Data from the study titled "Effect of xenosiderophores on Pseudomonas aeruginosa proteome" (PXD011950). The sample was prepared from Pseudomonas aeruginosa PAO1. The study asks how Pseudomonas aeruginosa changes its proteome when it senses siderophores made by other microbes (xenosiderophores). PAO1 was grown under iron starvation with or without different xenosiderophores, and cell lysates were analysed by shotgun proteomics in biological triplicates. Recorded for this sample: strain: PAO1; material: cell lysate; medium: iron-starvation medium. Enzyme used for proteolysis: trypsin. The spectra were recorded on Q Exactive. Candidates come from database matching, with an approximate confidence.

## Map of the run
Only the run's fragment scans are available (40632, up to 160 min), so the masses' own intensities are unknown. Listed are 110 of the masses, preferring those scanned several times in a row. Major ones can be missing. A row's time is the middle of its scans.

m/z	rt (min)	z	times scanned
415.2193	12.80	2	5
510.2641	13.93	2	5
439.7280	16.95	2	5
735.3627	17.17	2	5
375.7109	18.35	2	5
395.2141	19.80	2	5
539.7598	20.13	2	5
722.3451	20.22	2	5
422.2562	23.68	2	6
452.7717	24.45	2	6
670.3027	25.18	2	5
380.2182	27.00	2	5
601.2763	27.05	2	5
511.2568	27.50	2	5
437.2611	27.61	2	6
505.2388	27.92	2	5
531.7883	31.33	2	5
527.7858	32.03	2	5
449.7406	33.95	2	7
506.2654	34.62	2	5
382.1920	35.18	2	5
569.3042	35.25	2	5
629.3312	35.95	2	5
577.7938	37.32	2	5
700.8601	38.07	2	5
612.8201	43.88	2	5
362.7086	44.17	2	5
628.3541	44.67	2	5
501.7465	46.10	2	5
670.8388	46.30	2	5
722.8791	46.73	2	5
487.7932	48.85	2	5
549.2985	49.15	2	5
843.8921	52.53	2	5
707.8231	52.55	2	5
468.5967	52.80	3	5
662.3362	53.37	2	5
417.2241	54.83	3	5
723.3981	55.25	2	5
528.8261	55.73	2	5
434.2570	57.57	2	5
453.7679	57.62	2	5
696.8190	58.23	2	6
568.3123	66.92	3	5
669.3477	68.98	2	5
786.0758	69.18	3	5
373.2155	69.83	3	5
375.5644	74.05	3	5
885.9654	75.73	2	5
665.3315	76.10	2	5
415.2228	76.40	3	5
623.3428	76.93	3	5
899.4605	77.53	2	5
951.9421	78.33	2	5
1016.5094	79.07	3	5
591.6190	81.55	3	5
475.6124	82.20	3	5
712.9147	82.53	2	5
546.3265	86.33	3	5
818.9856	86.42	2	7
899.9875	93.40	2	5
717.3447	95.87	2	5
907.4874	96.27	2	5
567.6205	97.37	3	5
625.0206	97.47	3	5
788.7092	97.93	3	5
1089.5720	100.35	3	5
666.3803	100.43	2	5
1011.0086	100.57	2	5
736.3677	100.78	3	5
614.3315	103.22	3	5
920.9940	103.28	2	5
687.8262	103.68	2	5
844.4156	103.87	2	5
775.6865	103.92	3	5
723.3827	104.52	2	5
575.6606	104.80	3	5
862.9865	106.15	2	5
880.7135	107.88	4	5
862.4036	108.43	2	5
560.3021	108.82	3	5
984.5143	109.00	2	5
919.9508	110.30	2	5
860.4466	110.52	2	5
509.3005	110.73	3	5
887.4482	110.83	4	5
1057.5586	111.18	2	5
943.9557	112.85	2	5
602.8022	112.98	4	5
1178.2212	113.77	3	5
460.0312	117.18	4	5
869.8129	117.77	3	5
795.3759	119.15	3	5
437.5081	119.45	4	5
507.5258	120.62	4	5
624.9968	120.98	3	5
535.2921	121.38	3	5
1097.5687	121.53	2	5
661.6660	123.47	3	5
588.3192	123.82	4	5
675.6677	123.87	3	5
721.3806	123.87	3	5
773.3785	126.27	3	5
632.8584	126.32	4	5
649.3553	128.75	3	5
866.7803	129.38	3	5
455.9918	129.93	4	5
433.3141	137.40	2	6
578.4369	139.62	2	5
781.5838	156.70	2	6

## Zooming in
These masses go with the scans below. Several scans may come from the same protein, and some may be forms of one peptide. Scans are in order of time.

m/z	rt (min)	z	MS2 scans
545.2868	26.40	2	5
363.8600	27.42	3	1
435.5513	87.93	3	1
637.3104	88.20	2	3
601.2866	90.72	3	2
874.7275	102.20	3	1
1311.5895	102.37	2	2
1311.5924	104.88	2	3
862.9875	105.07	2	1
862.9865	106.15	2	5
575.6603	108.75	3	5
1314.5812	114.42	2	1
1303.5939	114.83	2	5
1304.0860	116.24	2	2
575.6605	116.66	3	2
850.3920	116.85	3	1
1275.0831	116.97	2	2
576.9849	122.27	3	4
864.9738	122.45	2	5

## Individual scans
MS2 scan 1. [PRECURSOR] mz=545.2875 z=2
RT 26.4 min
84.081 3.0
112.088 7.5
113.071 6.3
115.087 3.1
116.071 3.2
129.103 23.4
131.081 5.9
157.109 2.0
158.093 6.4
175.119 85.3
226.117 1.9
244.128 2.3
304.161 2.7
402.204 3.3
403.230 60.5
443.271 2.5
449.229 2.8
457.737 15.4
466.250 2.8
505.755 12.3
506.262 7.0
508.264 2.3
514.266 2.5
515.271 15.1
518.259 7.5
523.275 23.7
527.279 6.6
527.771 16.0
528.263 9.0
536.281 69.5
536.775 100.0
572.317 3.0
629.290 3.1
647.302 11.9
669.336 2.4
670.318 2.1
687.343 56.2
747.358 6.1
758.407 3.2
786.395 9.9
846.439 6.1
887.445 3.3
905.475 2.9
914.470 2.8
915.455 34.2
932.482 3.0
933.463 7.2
Candidates, best first: {"GTKREDVER": "99%"}
Peak identities: 84.081 is K-NH3 immonium | 112.088 is R-NH3 immonium | 131.081 is a2 | 157.109 is y1-H2O | 158.093 is y1-NH3 | 175.119 is y1 | 304.161 is y2 | 402.204 is y6++ | 403.230 is y3 | 443.271 is b4 | 449.229 is b8-H2O++ | 457.737 is y7-NH3++ | 466.250 is y7++ | 508.264 is y8-NH3++ | 518.259 is y4 | 536.281 is prec-H2O++ | 536.775 is prec-NH3++ | 572.317 is b5 | 629.290 is y5-H2O | 647.302 is y5 | 669.336 is b6-H2O | 670.318 is b6-NH3 | 687.343 is b6 | 914.470 is y7-NH3 | 915.455 is b8

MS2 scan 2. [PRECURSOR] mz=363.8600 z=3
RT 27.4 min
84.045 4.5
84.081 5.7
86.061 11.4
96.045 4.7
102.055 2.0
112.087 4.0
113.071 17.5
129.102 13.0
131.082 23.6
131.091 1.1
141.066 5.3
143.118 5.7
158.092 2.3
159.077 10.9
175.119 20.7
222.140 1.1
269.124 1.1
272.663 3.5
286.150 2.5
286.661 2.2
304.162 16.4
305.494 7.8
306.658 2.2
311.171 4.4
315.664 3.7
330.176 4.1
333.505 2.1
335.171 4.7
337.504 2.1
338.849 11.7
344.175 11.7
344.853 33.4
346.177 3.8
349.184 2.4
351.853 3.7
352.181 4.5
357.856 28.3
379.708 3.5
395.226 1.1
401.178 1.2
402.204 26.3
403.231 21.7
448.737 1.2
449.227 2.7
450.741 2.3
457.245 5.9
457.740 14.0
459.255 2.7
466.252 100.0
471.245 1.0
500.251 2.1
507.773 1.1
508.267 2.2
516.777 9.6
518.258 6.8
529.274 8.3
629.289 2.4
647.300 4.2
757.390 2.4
Same neutral mass as scan 1, at another charge. Shared peaks include scan 1's y1, y2, y3, y4, y5, y6++ and y7++.
Candidates, best first: {"GTKREDVER": "99%"}
Peak identities: 84.045 is E-H2O immonium | 84.081 is K-NH3 immonium | 102.055 is E immonium | 112.087 is R-NH3 immonium | 131.082 is a2 | 141.066 is b2-H2O | 158.092 is y1-NH3 | 159.077 is b2 | 175.119 is y1 | 222.140 is b4++ | 286.150 is y2-H2O | 286.661 is b5++ | 304.162 is y2 | 311.171 is y7+++ | 335.171 is b6-H2O++ | 344.175 is b6++ | 344.853 is y8+++ | 357.856 is prec-H2O+++ | 401.178 is internal-RED | 402.204 is y6++ | 403.231 is y3 | 449.227 is b8-H2O++ | 457.245 is y7-H2O++ | 457.740 is y7-NH3++ | 466.252 is y7++ | 500.251 is y4-H2O | 507.773 is y8-H2O++ | 508.267 is y8-NH3++ | 516.777 is y8++ | 518.258 is y4 | 529.274 is internal-KRED | 629.289 is y5-H2O | 647.300 is y5

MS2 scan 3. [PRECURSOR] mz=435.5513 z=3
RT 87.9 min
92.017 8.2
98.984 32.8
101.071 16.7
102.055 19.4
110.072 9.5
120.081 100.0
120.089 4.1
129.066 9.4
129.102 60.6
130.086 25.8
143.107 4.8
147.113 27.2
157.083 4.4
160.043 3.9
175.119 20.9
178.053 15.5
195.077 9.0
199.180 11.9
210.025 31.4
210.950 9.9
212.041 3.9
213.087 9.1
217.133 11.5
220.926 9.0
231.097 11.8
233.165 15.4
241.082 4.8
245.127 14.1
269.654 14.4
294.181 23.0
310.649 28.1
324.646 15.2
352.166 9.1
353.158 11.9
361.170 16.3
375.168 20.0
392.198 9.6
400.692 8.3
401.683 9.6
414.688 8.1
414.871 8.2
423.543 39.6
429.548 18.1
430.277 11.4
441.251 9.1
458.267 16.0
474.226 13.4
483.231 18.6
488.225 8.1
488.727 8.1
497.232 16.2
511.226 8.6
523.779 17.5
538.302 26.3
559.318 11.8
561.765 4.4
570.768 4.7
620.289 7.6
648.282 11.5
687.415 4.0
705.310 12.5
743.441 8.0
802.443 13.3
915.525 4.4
Candidates, best first: {"EEGGRHTPFFK": "99%"}
Peak identities: 102.055 is a1 | 110.072 is H immonium | 120.081 is F immonium | 129.102 is y1-H2O | 130.086 is y1-NH3 | 147.113 is y1 | 231.097 is a2 | 241.082 is b2-H2O | 269.654 is y4++ | 294.181 is y2 | 324.646 is b6-H2O++ | 375.168 is b7-H2O++ | 392.198 is internal-PFF | 429.548 is prec-H2O+++ | 441.251 is y3 | 483.231 is internal-HTPF | 497.232 is b9-H2O++ | 511.226 is b5-H2O | 523.779 is y9++ | 538.302 is y4 | 570.768 is b10-H2O++ | 648.282 is b6-H2O

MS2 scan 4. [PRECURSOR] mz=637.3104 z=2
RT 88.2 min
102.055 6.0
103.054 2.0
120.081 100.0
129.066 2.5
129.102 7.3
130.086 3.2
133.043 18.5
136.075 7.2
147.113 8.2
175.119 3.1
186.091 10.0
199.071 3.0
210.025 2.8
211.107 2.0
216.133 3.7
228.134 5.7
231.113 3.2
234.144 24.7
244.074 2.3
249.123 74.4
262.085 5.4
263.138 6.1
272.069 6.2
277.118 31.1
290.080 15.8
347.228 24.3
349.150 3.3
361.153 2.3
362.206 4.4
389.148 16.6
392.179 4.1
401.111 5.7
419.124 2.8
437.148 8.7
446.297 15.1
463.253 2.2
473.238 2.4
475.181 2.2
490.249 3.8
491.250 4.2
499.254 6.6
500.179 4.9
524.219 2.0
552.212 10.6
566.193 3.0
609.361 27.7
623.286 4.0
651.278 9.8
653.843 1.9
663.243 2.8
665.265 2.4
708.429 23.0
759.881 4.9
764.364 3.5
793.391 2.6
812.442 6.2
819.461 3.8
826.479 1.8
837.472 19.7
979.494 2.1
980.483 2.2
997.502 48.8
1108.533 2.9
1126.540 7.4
Candidates, best first: {"FEC(+57.02)EVYVLSK": "99%"}
Peak identities: 102.055 is E immonium | 120.081 is F immonium | 129.102 is y1-H2O | 130.086 is y1-NH3 | 133.043 is C(cam) immonium | 136.075 is Y immonium | 147.113 is y1 | 216.133 is y2-H2O | 234.144 is y2 | 249.123 is a2 | 262.085 is internal-EC(+57.02)-CO | 263.138 is internal-VY | 272.069 is internal-EC(+57.02)-H2O | 277.118 is b2 | 290.080 is internal-EC(+57.02) | 347.228 is y3 | 362.206 is internal-VYV | 389.148 is internal-C(+57.02)EV | 392.179 is internal-EVY | 401.111 is internal-EC(+57.02)E-H2O | 419.124 is internal-EC(+57.02)E | 437.148 is b3 | 446.297 is y4 | 463.253 is internal-YVLS | 490.249 is y8-H2O++ | 491.250 is internal-EVYV | 499.254 is y8++ | 552.212 is internal-C(+57.02)EVY | 566.193 is b4 | 609.361 is y5 | 665.265 is b5 | 708.429 is y6 | 819.461 is y7-H2O | 837.472 is y7 | 979.494 is y8-H2O | 980.483 is y8-NH3 | 997.502 is y8 | 1108.533 is y9-H2O | 1126.540 is y9

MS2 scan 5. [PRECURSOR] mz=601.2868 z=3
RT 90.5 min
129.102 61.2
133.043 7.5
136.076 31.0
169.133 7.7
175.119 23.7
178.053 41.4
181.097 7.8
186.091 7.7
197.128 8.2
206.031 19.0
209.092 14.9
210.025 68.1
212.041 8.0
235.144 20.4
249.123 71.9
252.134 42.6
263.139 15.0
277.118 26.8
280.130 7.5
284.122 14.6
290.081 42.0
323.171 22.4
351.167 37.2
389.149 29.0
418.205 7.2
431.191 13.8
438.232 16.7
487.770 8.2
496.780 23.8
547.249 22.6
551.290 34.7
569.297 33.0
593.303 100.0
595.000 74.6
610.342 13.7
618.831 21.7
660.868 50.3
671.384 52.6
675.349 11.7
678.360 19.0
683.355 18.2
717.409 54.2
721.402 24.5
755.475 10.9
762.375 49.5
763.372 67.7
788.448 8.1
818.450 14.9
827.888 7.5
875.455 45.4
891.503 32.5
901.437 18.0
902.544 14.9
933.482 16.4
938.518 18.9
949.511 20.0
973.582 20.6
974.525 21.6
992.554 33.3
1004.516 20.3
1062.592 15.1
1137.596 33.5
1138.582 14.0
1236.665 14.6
Relative to scan 4, this peptide measures about 528.23 Da heavier. Recurring here: scan 4's b2. Shifted by that mass: scan 4's y1 to 675.349 (y6 here), y2 to 762.375 (y7 here), y3 to 875.455 (y8 here), y4 to 974.525 (y9 here), y5 to 1137.596 (y10 here).
Candidates, best first: {"FEC(+57.02)EVYVLSKEEGGR": "99%"}
Peak identities: 133.043 is C(cam) immonium | 136.076 is Y immonium | 175.119 is y1 | 249.123 is a2 | 277.118 is b2 | 389.149 is internal-C(+57.02)EV | 418.205 is y4 | 438.232 is y8++ | 487.770 is y9++ | 547.249 is y5 | 569.297 is y10++ | 618.831 is y11++ | 675.349 is y6 | 683.355 is y12++ | 762.375 is y7 | 763.372 is y13++ | 827.888 is y14++ | 875.455 is y8 | 974.525 is y9 | 1137.596 is y10 | 1236.665 is y11

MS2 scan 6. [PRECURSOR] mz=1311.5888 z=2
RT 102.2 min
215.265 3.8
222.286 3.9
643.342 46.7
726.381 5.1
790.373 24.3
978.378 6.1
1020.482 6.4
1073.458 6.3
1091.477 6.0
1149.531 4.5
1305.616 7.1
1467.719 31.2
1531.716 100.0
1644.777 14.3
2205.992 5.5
Candidates, best first: {"TTDVTGNC(+57.02)ELPEGVEMVM(+15.99)PGDNIK": "90%"}
Peak identities: 643.342 is y6 | 726.381 is y7-CH4SO | 790.373 is y7 | 978.378 is b9 | 1020.482 is y9 | 1073.458 is b10-H2O | 1091.477 is b10 | 1149.531 is y10 | 1305.616 is y12 | 1467.719 is y14-CH4SO | 1531.716 is y14 | 1644.777 is y15 | 2205.992 is y20

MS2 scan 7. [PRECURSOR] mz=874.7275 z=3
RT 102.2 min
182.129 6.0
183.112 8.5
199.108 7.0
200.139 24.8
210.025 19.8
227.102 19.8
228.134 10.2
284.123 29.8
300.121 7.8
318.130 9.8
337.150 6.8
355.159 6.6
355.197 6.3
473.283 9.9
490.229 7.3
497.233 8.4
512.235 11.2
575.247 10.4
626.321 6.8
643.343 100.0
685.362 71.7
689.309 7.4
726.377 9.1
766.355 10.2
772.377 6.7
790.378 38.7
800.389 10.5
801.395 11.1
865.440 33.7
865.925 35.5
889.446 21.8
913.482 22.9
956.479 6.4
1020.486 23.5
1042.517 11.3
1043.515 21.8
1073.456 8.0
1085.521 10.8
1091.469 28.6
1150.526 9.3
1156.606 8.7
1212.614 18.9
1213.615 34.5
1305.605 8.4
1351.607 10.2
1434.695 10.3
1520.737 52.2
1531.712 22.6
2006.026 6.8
Same neutral mass as scan 6, at another charge and at about the same time. The peaks in common include that scan's b10, y6, y7, y9 and y14.
Candidates, best first: {"TTDVTGNC(+57.02)ELPEGVEMVM(+15.99)PGDNIK": "90%"}
Peak identities: 284.123 is internal-PEG | 300.121 is b3-H2O | 318.130 is b3 | 497.233 is internal-PGDNI | 512.235 is internal-PEGVE | 626.321 is y6-NH3 | 643.343 is y6 | 689.309 is b7 | 726.377 is y7-CH4SO | 766.355 is y14++ | 790.378 is y7 | 889.446 is y8 | 1020.486 is y9 | 1073.456 is b10-H2O | 1091.469 is b10 | 1531.712 is y14
Apparently also in the isolation window: QVSGYGLEIDPDNIAR, 2+, precursor 873.94. Ions: 228.134 is b2 | 473.283 is y4 | 685.362 is y6 | 800.389 is y7 | 1042.517 is y9

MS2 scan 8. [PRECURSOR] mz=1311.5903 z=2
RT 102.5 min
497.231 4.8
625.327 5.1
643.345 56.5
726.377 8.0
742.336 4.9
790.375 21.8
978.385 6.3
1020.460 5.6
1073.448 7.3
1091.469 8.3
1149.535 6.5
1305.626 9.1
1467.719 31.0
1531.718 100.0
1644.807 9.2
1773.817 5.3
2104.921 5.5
Same precursor as scan 6 and at about the same time. Recurring here: scan 6's b9, b10, y6, y7, y10, y12, y14 and y15.
Candidates, best first: {"TTDVTGNC(+57.02)ELPEGVEMVM(+15.99)PGDNIK": "85%"}
Peak identities: 625.327 is y6-H2O | 643.345 is y6 | 726.377 is y7-CH4SO | 790.375 is y7 | 978.385 is b9 | 1073.448 is b10-H2O | 1091.469 is b10 | 1149.535 is y10 | 1305.626 is y12 | 1467.719 is y14-CH4SO | 1531.718 is y14 | 1644.807 is y15 | 1773.817 is y16 | 2104.921 is y19

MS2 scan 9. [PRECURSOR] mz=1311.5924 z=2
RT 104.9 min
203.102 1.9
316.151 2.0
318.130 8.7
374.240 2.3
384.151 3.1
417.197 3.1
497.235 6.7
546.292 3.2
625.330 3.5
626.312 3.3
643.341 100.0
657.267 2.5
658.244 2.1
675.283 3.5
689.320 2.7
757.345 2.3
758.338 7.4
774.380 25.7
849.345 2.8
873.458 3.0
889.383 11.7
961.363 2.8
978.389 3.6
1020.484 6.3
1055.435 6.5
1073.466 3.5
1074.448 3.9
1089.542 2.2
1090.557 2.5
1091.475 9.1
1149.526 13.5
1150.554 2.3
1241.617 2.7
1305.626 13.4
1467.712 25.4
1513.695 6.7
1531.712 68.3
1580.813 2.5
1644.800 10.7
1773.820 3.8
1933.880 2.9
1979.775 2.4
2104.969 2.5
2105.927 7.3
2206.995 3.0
Same precursor as scan 8, but 2 min later. A modification may sit on another residue here, which would move the fragments between the two sites. The peaks in common include scan 8's b9, b10, y6, y10, y12, y14, y15 and y16.
Candidates, best first: {"TTDVTGNC(+57.02)ELPEGVEM(+15.99)VMPGDNIK": "99%"}
Peak identities: 203.102 is b2 | 316.151 is internal-TDV | 318.130 is b3 | 374.240 is y3 | 384.151 is internal-PGDN | 417.197 is b4 | 497.235 is internal-PGDNI | 546.292 is y5 | 625.330 is y6-H2O | 626.312 is y6-NH3 | 643.341 is y6 | 689.320 is b7 | 757.345 is y7-NH3 | 774.380 is y7 | 849.345 is b8 | 873.458 is y8 | 961.363 is b9-NH3 | 978.389 is b9 | 1020.484 is y9 | 1073.466 is b10-H2O | 1074.448 is b10-NH3 | 1091.475 is b10 | 1149.526 is y10 | 1241.617 is y12-CH4SO | 1305.626 is y12 | 1467.712 is y14-CH4SO | 1513.695 is y14-H2O | 1531.712 is y14 | 1644.800 is y15 | 1773.820 is y16 | 1933.880 is y17 | 2104.969 is y19

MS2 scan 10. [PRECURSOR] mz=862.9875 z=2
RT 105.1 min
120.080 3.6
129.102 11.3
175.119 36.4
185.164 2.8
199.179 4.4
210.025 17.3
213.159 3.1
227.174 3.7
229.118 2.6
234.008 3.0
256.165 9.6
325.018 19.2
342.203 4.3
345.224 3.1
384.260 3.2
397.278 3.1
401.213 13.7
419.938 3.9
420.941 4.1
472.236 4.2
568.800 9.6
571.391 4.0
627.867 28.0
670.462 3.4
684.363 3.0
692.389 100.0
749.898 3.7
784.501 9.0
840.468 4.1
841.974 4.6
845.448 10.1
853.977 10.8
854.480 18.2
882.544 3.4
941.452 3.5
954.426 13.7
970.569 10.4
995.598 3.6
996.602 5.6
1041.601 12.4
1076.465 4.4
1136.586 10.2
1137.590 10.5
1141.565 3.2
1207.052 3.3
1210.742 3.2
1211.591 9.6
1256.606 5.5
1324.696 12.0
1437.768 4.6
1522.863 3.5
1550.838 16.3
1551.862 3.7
Candidates, best first: {"LLDEGRAGENVGILLR": "99%"}
Peak identities: 175.119 is y1 | 199.179 is a2 | 227.174 is b2 | 229.118 is internal-LD | 342.203 is b3 | 384.260 is y3-NH3 | 397.278 is internal-GILL | 571.391 is y5 | 627.867 is y12++ | 670.462 is y6 | 684.363 is b6 | 692.389 is y13++ | 749.898 is y14++ | 784.501 is y7 | 853.977 is prec-H2O++ | 854.480 is prec-NH3++ | 941.452 is b9 | 970.569 is y9 | 1041.601 is y10 | 1136.586 is b11-H2O | 1137.590 is b11-H2O 13C | 1211.591 is b12 | 1324.696 is b13 | 1437.768 is b14 | 1522.863 is a15 | 1550.838 is b15

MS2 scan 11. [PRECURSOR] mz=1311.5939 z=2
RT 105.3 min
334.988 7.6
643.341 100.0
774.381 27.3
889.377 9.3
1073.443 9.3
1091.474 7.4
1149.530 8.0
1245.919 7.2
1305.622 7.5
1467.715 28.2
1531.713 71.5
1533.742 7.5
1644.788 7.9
Same precursor as scan 9 and at about the same time. Recurring here: scan 9's b10, y6, y7, y10, y12, y14 and y15.
Candidates, best first: {"TTDVTGNC(+57.02)ELPEGVEM(+15.99)VMPGDNIK": "90%"}
Peak identities: 643.341 is y6 | 774.381 is y7 | 1091.474 is b10 | 1149.530 is y10 | 1305.622 is y12 | 1467.715 is y14-CH4SO | 1531.713 is y14 | 1644.788 is y15

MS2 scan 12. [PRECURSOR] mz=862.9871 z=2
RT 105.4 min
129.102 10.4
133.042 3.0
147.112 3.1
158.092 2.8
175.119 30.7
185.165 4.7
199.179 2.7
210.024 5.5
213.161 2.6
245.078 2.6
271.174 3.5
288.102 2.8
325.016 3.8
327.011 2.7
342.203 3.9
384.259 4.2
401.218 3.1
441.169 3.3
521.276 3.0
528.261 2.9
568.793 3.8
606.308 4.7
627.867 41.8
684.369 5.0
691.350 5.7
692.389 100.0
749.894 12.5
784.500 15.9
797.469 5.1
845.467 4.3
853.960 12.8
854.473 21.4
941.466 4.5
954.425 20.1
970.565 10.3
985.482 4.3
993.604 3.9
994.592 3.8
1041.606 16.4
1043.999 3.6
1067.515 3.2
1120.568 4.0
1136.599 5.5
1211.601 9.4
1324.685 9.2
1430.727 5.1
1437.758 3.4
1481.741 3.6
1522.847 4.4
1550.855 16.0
Same precursor as scan 10 and at about the same time. Shared peaks include that scan's b15, y1, y7, y9, y10, y12++, y13++ and y14++.
Candidates, best first: {"LLDEGRAGENVGILLR": "99%"}
Peak identities: 158.092 is y1-NH3 | 175.119 is y1 | 199.179 is a2 | 245.078 is internal-DE | 271.174 is y2-NH3 | 342.203 is b3 | 384.259 is y3-NH3 | 528.261 is b5 | 568.793 is b11-H2O++ | 606.308 is b12++ | 627.867 is y12++ | 684.369 is b6 | 692.389 is y13++ | 749.894 is y14++ | 784.500 is y7 | 854.473 is prec-NH3++ | 941.466 is b9 | 970.565 is y9 | 1041.606 is y10 | 1211.601 is b12 | 1324.685 is b13 | 1437.758 is b14 | 1550.855 is b15

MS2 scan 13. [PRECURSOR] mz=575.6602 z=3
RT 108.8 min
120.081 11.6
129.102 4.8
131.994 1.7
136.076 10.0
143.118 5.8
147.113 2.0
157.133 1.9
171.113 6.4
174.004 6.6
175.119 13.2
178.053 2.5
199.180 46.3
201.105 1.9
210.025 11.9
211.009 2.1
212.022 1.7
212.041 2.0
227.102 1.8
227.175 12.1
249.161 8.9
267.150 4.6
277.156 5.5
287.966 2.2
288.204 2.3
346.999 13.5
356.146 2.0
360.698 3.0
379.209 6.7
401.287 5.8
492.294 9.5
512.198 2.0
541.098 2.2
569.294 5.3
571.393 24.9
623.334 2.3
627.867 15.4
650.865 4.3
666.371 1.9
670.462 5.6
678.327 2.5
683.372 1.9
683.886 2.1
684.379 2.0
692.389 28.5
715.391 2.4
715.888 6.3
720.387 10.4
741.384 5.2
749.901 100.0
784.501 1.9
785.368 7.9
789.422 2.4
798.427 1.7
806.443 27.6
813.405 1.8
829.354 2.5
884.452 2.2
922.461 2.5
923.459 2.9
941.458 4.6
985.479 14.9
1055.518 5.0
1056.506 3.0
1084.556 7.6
Same neutral mass as scan 12, at another charge, but 3 min later. The peaks in common include scan 12's b9, y1, y7, y12++, y13++ and y14++.
Candidates, best first: {"LLDEGRAGENVGILLR": "99%"}
Peak identities: 143.118 is internal-GI-CO | 171.113 is internal-GI | 175.119 is y1 | 199.180 is a2 | 227.175 is b2 | 288.204 is y2 | 401.287 is y3 | 571.393 is y5 | 627.867 is y12++ | 670.462 is y6 | 692.389 is y13++ | 741.384 is y14-NH3++ | 749.901 is y14++ | 784.501 is y7 | 806.443 is y15++ | 923.459 is b9-H2O | 941.458 is b9 | 1055.518 is b10
Apparently also in the isolation window: LYEPEEENPMLGFR, 3+, precursor 575.27. Ions: 277.156 is b2 | 379.209 is y3 | 492.294 is y4 | 623.334 is y5 | 720.387 is y6

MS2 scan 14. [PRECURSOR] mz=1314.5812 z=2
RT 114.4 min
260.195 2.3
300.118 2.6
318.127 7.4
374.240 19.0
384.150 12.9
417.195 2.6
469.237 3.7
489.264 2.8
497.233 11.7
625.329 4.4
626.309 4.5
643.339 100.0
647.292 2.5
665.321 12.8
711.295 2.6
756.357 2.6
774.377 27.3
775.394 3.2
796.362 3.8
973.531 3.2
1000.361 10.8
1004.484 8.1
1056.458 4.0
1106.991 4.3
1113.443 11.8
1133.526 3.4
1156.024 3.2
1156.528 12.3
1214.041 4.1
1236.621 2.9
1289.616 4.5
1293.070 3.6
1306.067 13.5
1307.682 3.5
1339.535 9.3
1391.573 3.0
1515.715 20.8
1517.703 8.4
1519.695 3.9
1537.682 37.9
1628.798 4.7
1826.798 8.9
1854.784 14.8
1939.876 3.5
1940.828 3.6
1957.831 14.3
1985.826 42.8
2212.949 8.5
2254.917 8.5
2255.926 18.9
Relative to scan 9, the neutral mass is about 5.98 Da heavier. The peaks in common include scan 9's b3, b4, y3, y6 and y7.
Candidates, best first: {"TTDVTGNC(+57.02)ELPEGVEMVMPGDNIK plus a sodium ion in place of a proton (+21.982 Da), site not determined": "90%"}
Peak identities: 260.195 is y2 | 300.118 is b3-H2O | 318.127 is b3 | 374.240 is y3 | 384.150 is internal-PGDN | 417.195 is b4 | 489.264 is y4 | 497.233 is internal-PGDNI | 625.329 is y6-H2O | 626.309 is y6-NH3 | 643.339 is y6 | 756.357 is y7-H2O | 774.377 is y7 | 1000.361 is b9 | 1004.484 is y9 | 1113.443 is b10 | 1133.526 is y10 | 1156.024 is y21++ | 1289.616 is y12 | 1306.067 is prec-NH3++ | 1339.535 is b12 | 1515.715 is y14 | 1628.798 is y15 | 1854.784 is b17 | 1957.831 is a18 | 1985.826 is b18 | 2254.917 is b21 | 2255.926 is b21 13C

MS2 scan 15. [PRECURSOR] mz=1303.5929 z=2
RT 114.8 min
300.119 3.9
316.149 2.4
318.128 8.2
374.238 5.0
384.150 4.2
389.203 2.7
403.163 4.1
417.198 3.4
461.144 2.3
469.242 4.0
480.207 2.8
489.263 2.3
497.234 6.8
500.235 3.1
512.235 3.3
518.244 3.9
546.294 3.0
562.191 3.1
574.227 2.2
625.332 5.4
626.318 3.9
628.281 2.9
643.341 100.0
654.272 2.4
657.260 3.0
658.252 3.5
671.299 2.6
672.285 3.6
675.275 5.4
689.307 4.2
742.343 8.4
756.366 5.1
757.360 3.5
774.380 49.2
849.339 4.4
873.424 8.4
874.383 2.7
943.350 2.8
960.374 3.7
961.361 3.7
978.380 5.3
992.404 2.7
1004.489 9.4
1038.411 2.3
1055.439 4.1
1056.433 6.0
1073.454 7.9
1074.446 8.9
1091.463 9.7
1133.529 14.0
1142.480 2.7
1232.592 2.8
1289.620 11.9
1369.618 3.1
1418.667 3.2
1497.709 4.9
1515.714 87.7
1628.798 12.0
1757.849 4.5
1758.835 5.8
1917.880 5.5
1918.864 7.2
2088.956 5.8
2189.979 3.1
Against scan 7, the neutral mass is about 15.99 Da lighter. Shared peaks include that scan's b3, b7, b10 and y6. Moved by the same mass: scan 7's y7 to 774.380, y9 to 1004.489, y14 to 1515.714.
Candidates, best first: {"TTDVTGNC(+57.02)ELPEGVEMVMPGDNIK": "99%"}
Peak identities: 300.119 is b3-H2O | 316.149 is internal-TDV | 318.128 is b3 | 374.238 is y3 | 384.150 is internal-PGDN | 389.203 is a4 | 403.163 is internal-C(+57.02)EL | 417.198 is b4 | 461.144 is internal-GNC(+57.02)E | 489.263 is y4 | 497.234 is internal-PGDNI | 500.235 is b5-H2O | 512.235 is internal-PEGVE | 518.244 is b5 | 625.332 is y6-H2O | 626.318 is y6-NH3 | 643.341 is y6 | 671.299 is b7-H2O | 672.285 is b7-NH3 | 689.307 is b7 | 756.366 is y7-H2O | 757.360 is y7-NH3 | 774.380 is y7 | 849.339 is b8 | 960.374 is b9-H2O | 961.361 is b9-NH3 | 978.380 is b9 | 1004.489 is y9 | 1073.454 is b10-H2O | 1074.446 is b10-NH3 | 1091.463 is b10 | 1133.529 is y10 | 1232.592 is y11 | 1289.620 is y12 | 1418.667 is y13 | 1497.709 is y14-H2O | 1515.714 is y14 | 1628.798 is y15 | 1757.849 is y16 | 1917.880 is y17 | 2189.979 is y20

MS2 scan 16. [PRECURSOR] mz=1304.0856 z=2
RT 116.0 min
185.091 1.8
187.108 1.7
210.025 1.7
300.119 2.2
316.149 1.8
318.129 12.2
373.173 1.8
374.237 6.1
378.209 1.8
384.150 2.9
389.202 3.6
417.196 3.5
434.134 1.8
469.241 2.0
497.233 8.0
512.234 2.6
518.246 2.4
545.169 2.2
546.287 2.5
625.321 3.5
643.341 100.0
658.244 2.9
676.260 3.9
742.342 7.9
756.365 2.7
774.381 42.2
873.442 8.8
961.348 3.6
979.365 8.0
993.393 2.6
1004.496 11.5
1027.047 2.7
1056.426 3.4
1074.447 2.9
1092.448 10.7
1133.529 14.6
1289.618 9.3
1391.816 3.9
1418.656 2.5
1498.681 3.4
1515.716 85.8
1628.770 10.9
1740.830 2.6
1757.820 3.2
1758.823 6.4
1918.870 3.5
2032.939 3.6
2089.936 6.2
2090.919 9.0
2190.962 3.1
Compared with scan 15, the neutral mass is about 0.99 Da heavier. Shared peaks include that scan's y7, y9, y10, y12, y13, y14, y15 and y16. Moved by the same mass: that scan's b9 to 979.365, b10 to 1092.448, y20 to 2190.962.
Candidates, best first: {"TTDVTGN(+0.98)C(+57.02)ELPEGVEMVMPGDNIK": "65%"}
Peak identities: 185.091 is b2-H2O | 300.119 is b3-H2O | 316.149 is internal-TDV | 318.129 is b3 | 373.173 is internal-DVTG | 374.237 is y3 | 384.150 is internal-PGDN | 389.202 is a4 | 417.196 is b4 | 434.134 is internal-TGN(+0.98)C(+57.02) | 497.233 is internal-PGDNI | 512.234 is internal-PEGVE | 518.246 is b5 | 546.287 is y5 | 625.321 is y6-H2O | 643.341 is y6 | 756.365 is y7-H2O | 774.381 is y7 | 873.442 is y8 | 961.348 is b9-H2O | 979.365 is b9 | 1004.496 is y9 | 1074.447 is b10-H2O | 1092.448 is b10 | 1133.529 is y10 | 1289.618 is y12 | 1418.656 is y13 | 1498.681 is y14-NH3 | 1515.716 is y14 | 1628.770 is y15 | 1740.830 is y16-NH3 | 1757.820 is y16 | 1758.823 is y16 13C | 2089.936 is y19 | 2190.962 is y20

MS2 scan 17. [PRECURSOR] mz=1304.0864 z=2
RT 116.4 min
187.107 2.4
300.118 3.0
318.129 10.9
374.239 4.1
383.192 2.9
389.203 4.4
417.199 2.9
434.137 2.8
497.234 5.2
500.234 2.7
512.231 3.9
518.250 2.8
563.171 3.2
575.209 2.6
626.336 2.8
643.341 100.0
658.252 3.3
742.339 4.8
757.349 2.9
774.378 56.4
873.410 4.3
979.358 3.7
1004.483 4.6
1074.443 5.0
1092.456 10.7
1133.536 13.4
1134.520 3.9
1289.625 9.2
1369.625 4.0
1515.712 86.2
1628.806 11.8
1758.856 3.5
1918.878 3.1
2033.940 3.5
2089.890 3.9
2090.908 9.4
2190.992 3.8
Compared with scan 15, the neutral mass is about 0.99 Da heavier. Recurring here: scan 15's y3, y6, y7, y9, y10, y12, y14 and y15. Shifted by that mass: scan 15's b9 to 979.358, b10 to 1092.456, y20 to 2190.992.
Candidates, best first: {"TTDVTGN(+0.98)C(+57.02)ELPEGVEMVMPGDNIK": "70%"}
Peak identities: 300.118 is b3-H2O | 318.129 is b3 | 374.239 is y3 | 383.192 is internal-PEGV | 389.203 is a4 | 417.199 is b4 | 434.137 is internal-TGN(+0.98)C(+57.02) | 497.234 is internal-PGDNI | 500.234 is b5-H2O | 518.250 is b5 | 643.341 is y6 | 757.349 is y7-NH3 | 774.378 is y7 | 979.358 is b9 | 1004.483 is y9 | 1074.443 is b10-H2O | 1092.456 is b10 | 1133.536 is y10 | 1289.625 is y12 | 1515.712 is y14 | 1628.806 is y15 | 2089.890 is y19 | 2090.908 is y19 13C | 2190.992 is y20

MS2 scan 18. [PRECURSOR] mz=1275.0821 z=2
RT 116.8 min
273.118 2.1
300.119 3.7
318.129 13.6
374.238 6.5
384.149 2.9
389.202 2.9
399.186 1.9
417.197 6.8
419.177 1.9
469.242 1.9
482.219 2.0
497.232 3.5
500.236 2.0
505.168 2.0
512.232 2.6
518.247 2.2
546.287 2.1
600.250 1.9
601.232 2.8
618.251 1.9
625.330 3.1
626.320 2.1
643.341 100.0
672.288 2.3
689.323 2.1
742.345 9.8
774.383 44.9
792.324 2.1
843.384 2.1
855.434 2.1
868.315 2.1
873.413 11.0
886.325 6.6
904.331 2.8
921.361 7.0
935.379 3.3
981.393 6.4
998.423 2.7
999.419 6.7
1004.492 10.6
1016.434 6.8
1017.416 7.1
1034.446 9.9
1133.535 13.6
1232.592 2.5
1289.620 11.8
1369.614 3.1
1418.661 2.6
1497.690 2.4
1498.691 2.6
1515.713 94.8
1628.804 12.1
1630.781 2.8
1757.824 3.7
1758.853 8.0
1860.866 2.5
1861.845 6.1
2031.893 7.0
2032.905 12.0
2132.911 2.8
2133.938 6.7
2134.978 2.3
Against scan 15, this peptide measures about 57.02 Da lighter. The peaks in common include scan 15's y9, y10, y11, y12, y13, y14, y15 and y16. Shifted by that mass: that scan's b8 to 792.324, b9 to 921.361, b10 to 1034.446, y17 to 1860.866.
Candidates, best first: {"TTDVTGNCELPEGVEMVMPGDNIK": "99%"}
Peak identities: 273.118 is internal-TGN | 300.119 is b3-H2O | 318.129 is b3 | 374.238 is y3 | 384.149 is internal-PGDN | 389.202 is a4 | 399.186 is b4-H2O | 417.197 is b4 | 497.232 is internal-PGDNI | 500.236 is b5-H2O | 512.232 is internal-PEGVE | 518.247 is b5 | 546.287 is y5 | 625.330 is y6-H2O | 626.320 is y6-NH3 | 643.341 is y6 | 672.288 is b7-NH3 | 774.383 is y7 | 792.324 is b8 | 855.434 is y8-H2O | 904.331 is b9-NH3 | 921.361 is b9 | 1004.492 is y9 | 1016.434 is b10-H2O | 1017.416 is b10-NH3 | 1034.446 is b10 | 1133.535 is y10 | 1232.592 is y11 | 1289.620 is y12 | 1418.661 is y13 | 1497.690 is y14-H2O | 1498.691 is y14-NH3 | 1515.713 is y14 | 1628.804 is y15 | 1757.824 is y16 | 1860.866 is y17 | 2031.893 is y19 | 2032.905 is y19 13C

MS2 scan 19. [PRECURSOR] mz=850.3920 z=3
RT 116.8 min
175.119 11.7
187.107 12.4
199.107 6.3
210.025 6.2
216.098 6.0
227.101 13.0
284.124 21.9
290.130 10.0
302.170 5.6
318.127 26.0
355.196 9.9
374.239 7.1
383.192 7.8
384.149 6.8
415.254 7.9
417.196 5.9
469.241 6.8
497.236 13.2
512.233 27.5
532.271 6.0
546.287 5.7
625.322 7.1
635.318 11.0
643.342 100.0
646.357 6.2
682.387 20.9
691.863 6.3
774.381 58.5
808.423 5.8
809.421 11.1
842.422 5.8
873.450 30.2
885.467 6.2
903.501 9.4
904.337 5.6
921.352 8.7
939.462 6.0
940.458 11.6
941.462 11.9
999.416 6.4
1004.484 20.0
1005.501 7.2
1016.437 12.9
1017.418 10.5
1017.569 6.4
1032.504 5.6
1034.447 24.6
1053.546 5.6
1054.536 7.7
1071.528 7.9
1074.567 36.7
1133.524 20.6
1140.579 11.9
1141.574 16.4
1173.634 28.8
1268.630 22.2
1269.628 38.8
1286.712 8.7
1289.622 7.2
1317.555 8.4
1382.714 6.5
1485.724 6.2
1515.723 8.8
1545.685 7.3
The same neutral mass as scan 18, at another charge and at about the same time. The peaks in common include that scan's y3, y5, y6, y7, y9, y10, y12 and y14.
Candidates, best first: {"TTDVTGNCELPEGVEMVMPGDNIK": "99%"}
Peak identities: 199.107 is internal-PE-CO | 227.101 is internal-PE | 284.124 is internal-PEG | 290.130 is a3 | 318.127 is b3 | 374.239 is y3 | 383.192 is internal-PEGV | 384.149 is internal-PGDN | 417.196 is b4 | 497.236 is internal-PGDNI | 512.233 is internal-PEGVE | 546.287 is y5 | 625.322 is y6-H2O | 643.342 is y6 | 774.381 is y7 | 873.450 is y8 | 904.337 is b9-NH3 | 921.352 is b9 | 1004.484 is y9 | 1016.437 is b10-H2O | 1017.418 is b10-NH3 | 1034.447 is b10 | 1133.524 is y10 | 1289.622 is y12 | 1317.555 is b13 | 1515.723 is y14 | 1545.685 is b15

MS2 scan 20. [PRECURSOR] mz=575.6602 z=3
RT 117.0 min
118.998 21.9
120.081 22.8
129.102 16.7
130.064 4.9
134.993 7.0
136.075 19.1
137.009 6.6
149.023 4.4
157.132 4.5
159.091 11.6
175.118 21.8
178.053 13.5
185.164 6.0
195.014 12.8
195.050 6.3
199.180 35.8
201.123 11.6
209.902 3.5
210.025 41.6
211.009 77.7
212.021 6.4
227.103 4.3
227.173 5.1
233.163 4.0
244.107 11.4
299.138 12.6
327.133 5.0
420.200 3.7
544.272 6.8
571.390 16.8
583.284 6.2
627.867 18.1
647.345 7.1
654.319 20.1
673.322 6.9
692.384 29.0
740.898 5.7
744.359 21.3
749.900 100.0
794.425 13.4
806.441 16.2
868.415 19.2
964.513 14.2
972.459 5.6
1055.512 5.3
Same precursor as scan 13, but 8 min later. Recurring here: scan 13's b2, b10, y1, y5, y12++, y13++, y14++ and y15++.
Candidates, best first: {"LLDEGRAGENVGILLR": "90%"}
Peak identities: 175.118 is y1 | 199.180 is a2 | 227.173 is b2 | 571.390 is y5 | 627.867 is y12++ | 692.384 is y13++ | 740.898 is y14-H2O++ | 749.900 is y14++ | 794.425 is b8-H2O | 806.441 is y15++ | 1055.512 is b10

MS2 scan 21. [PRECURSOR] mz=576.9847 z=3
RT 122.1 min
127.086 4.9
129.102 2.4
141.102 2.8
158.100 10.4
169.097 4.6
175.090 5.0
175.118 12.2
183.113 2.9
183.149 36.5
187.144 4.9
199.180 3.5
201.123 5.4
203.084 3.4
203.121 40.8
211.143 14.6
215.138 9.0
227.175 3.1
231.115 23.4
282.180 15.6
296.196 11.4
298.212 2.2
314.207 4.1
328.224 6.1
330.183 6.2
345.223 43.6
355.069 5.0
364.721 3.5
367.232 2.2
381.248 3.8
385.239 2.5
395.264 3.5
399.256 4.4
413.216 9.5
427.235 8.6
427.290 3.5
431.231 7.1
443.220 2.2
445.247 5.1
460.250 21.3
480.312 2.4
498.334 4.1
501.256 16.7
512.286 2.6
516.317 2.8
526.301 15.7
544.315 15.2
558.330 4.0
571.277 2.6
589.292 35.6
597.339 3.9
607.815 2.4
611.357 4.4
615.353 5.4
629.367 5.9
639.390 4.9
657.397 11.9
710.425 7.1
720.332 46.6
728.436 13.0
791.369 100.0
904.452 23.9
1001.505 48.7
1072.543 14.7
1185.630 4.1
Candidates, best first: {"MVVTLIAPIAMEDGLR": "99%"}
Peak identities: 141.102 is internal-AP-CO | 169.097 is internal-AP | 175.090 is internal-AM-CO | 175.118 is y1 | 183.113 is internal-VT-H2O | 183.149 is internal-PI-CO | 187.144 is internal-TL-CO | 199.180 is internal-LI-CO | 201.123 is internal-VT | 203.084 is internal-AM | 203.121 is a2 | 211.143 is internal-PI | 215.138 is internal-TL | 227.175 is internal-LI | 231.115 is b2 | 282.180 is internal-IAP | 296.196 is internal-VTL-H2O | 298.212 is internal-LIA | 314.207 is internal-VTL | 328.224 is internal-TLI | 330.183 is b3 | 345.223 is y3 | 395.264 is internal-LIAP | 399.256 is internal-TLIA | 413.216 is b4-H2O | 427.290 is internal-VTLI | 431.231 is b4 | 443.220 is y4-NH3 | 460.250 is y4 | 501.256 is y9++ | 516.317 is a5 | 526.301 is b5-H2O | 544.315 is b5 | 571.277 is y5-H2O | 589.292 is y5 | 639.390 is b6-H2O | 657.397 is b6 | 710.425 is b7-H2O | 720.332 is y6 | 728.436 is b7 | 791.369 is y7 | 904.452 is y8 | 1001.505 is y9 | 1072.543 is y10 | 1185.630 is y11

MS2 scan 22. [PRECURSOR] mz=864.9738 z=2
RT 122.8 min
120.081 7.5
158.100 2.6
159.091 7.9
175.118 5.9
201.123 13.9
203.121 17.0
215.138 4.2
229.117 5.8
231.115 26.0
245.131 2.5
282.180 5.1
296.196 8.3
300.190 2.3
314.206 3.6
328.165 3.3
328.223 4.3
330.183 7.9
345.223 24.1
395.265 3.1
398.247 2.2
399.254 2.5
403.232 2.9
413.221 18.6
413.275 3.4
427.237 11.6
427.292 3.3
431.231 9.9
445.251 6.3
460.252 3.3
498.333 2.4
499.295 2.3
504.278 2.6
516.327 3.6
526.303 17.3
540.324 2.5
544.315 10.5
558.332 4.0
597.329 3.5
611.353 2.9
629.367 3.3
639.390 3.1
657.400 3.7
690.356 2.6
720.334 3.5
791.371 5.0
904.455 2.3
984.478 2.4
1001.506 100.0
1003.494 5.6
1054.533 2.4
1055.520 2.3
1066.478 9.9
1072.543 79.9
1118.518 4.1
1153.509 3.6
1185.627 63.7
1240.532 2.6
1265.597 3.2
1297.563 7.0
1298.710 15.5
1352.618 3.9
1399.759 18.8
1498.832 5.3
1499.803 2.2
The same neutral mass as scan 21, at another charge. Shared peaks include that scan's y3, y4, y6, y7, y8, y9, y10 and y11.
Candidates, best first: {"MVVTLIAPIAMEDGLR": "99%"}
Peak identities: 175.118 is y1 | 201.123 is internal-VT | 203.121 is a2 | 215.138 is internal-TL | 231.115 is b2 | 282.180 is internal-IAP | 296.196 is internal-VTL-H2O | 300.190 is internal-VVT | 314.206 is internal-VTL | 328.223 is internal-TLI | 330.183 is b3 | 345.223 is y3 | 395.265 is internal-LIAP | 413.221 is b4-H2O | 413.275 is internal-VVTL | 427.292 is internal-VTLI | 431.231 is b4 | 460.252 is y4 | 526.303 is b5-H2O | 544.315 is b5 | 639.390 is b6-H2O | 657.400 is b6 | 720.334 is y6 | 791.371 is y7 | 904.455 is y8 | 984.478 is y9-NH3 | 1001.506 is y9 | 1054.533 is y10-H2O | 1055.520 is y10-NH3 | 1072.543 is y10 | 1185.627 is y11 | 1298.710 is y12 | 1399.759 is y13 | 1498.832 is y14

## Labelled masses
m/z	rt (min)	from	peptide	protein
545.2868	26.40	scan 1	GTKREDVER	tufA
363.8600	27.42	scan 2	GTKREDVER	tufA
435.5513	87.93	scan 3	EEGGRHTPFFK	tufA
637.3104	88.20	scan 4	FEC(+57.02)EVYVLSK	tufA
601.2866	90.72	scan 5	FEC(+57.02)EVYVLSKEEGGR	tufA
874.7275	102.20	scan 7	TTDVTGNC(+57.02)ELPEGVEMVM(+15.99)PGDNIK	tufA
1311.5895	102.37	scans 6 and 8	TTDVTGNC(+57.02)ELPEGVEMVM(+15.99)PGDNIK	tufA
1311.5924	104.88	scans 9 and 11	TTDVTGNC(+57.02)ELPEGVEM(+15.99)VMPGDNIK	tufA
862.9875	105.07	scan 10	LLDEGRAGENVGILLR	tufA
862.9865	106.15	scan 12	LLDEGRAGENVGILLR	tufA
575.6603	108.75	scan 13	LLDEGRAGENVGILLR	tufA
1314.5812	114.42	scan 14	TTDVTGNC(+57.02)ELPEGVEMVMPGDNIK + a sodium ion in place of a proton (+21.982 Da) (site open)	tufA
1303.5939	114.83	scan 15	TTDVTGNC(+57.02)ELPEGVEMVMPGDNIK	tufA
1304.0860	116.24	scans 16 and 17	TTDVTGN(+0.98)C(+57.02)ELPEGVEMVMPGDNIK (uncertain)	tufA, if the peptide is right
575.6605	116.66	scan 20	LLDEGRAGENVGILLR	tufA
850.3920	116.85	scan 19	TTDVTGNCELPEGVEMVMPGDNIK	tufA
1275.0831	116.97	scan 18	TTDVTGNCELPEGVEMVMPGDNIK	tufA
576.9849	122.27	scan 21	MVVTLIAPIAMEDGLR	tufA
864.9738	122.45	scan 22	MVVTLIAPIAMEDGLR	tufA

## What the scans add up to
- Scans 1, 2, 3, 4, 5, 6, 7, 8, 9, 10, 11, 12, 13, 14, 15, 18, 19, 20, 21 and 22: 7 peptides of Elongation factor Tu (tufA, P09591). These scans cover residues 268-292, 308-328 and 338-377 of its 397 residues. Scans 16 and 17 may belong here too.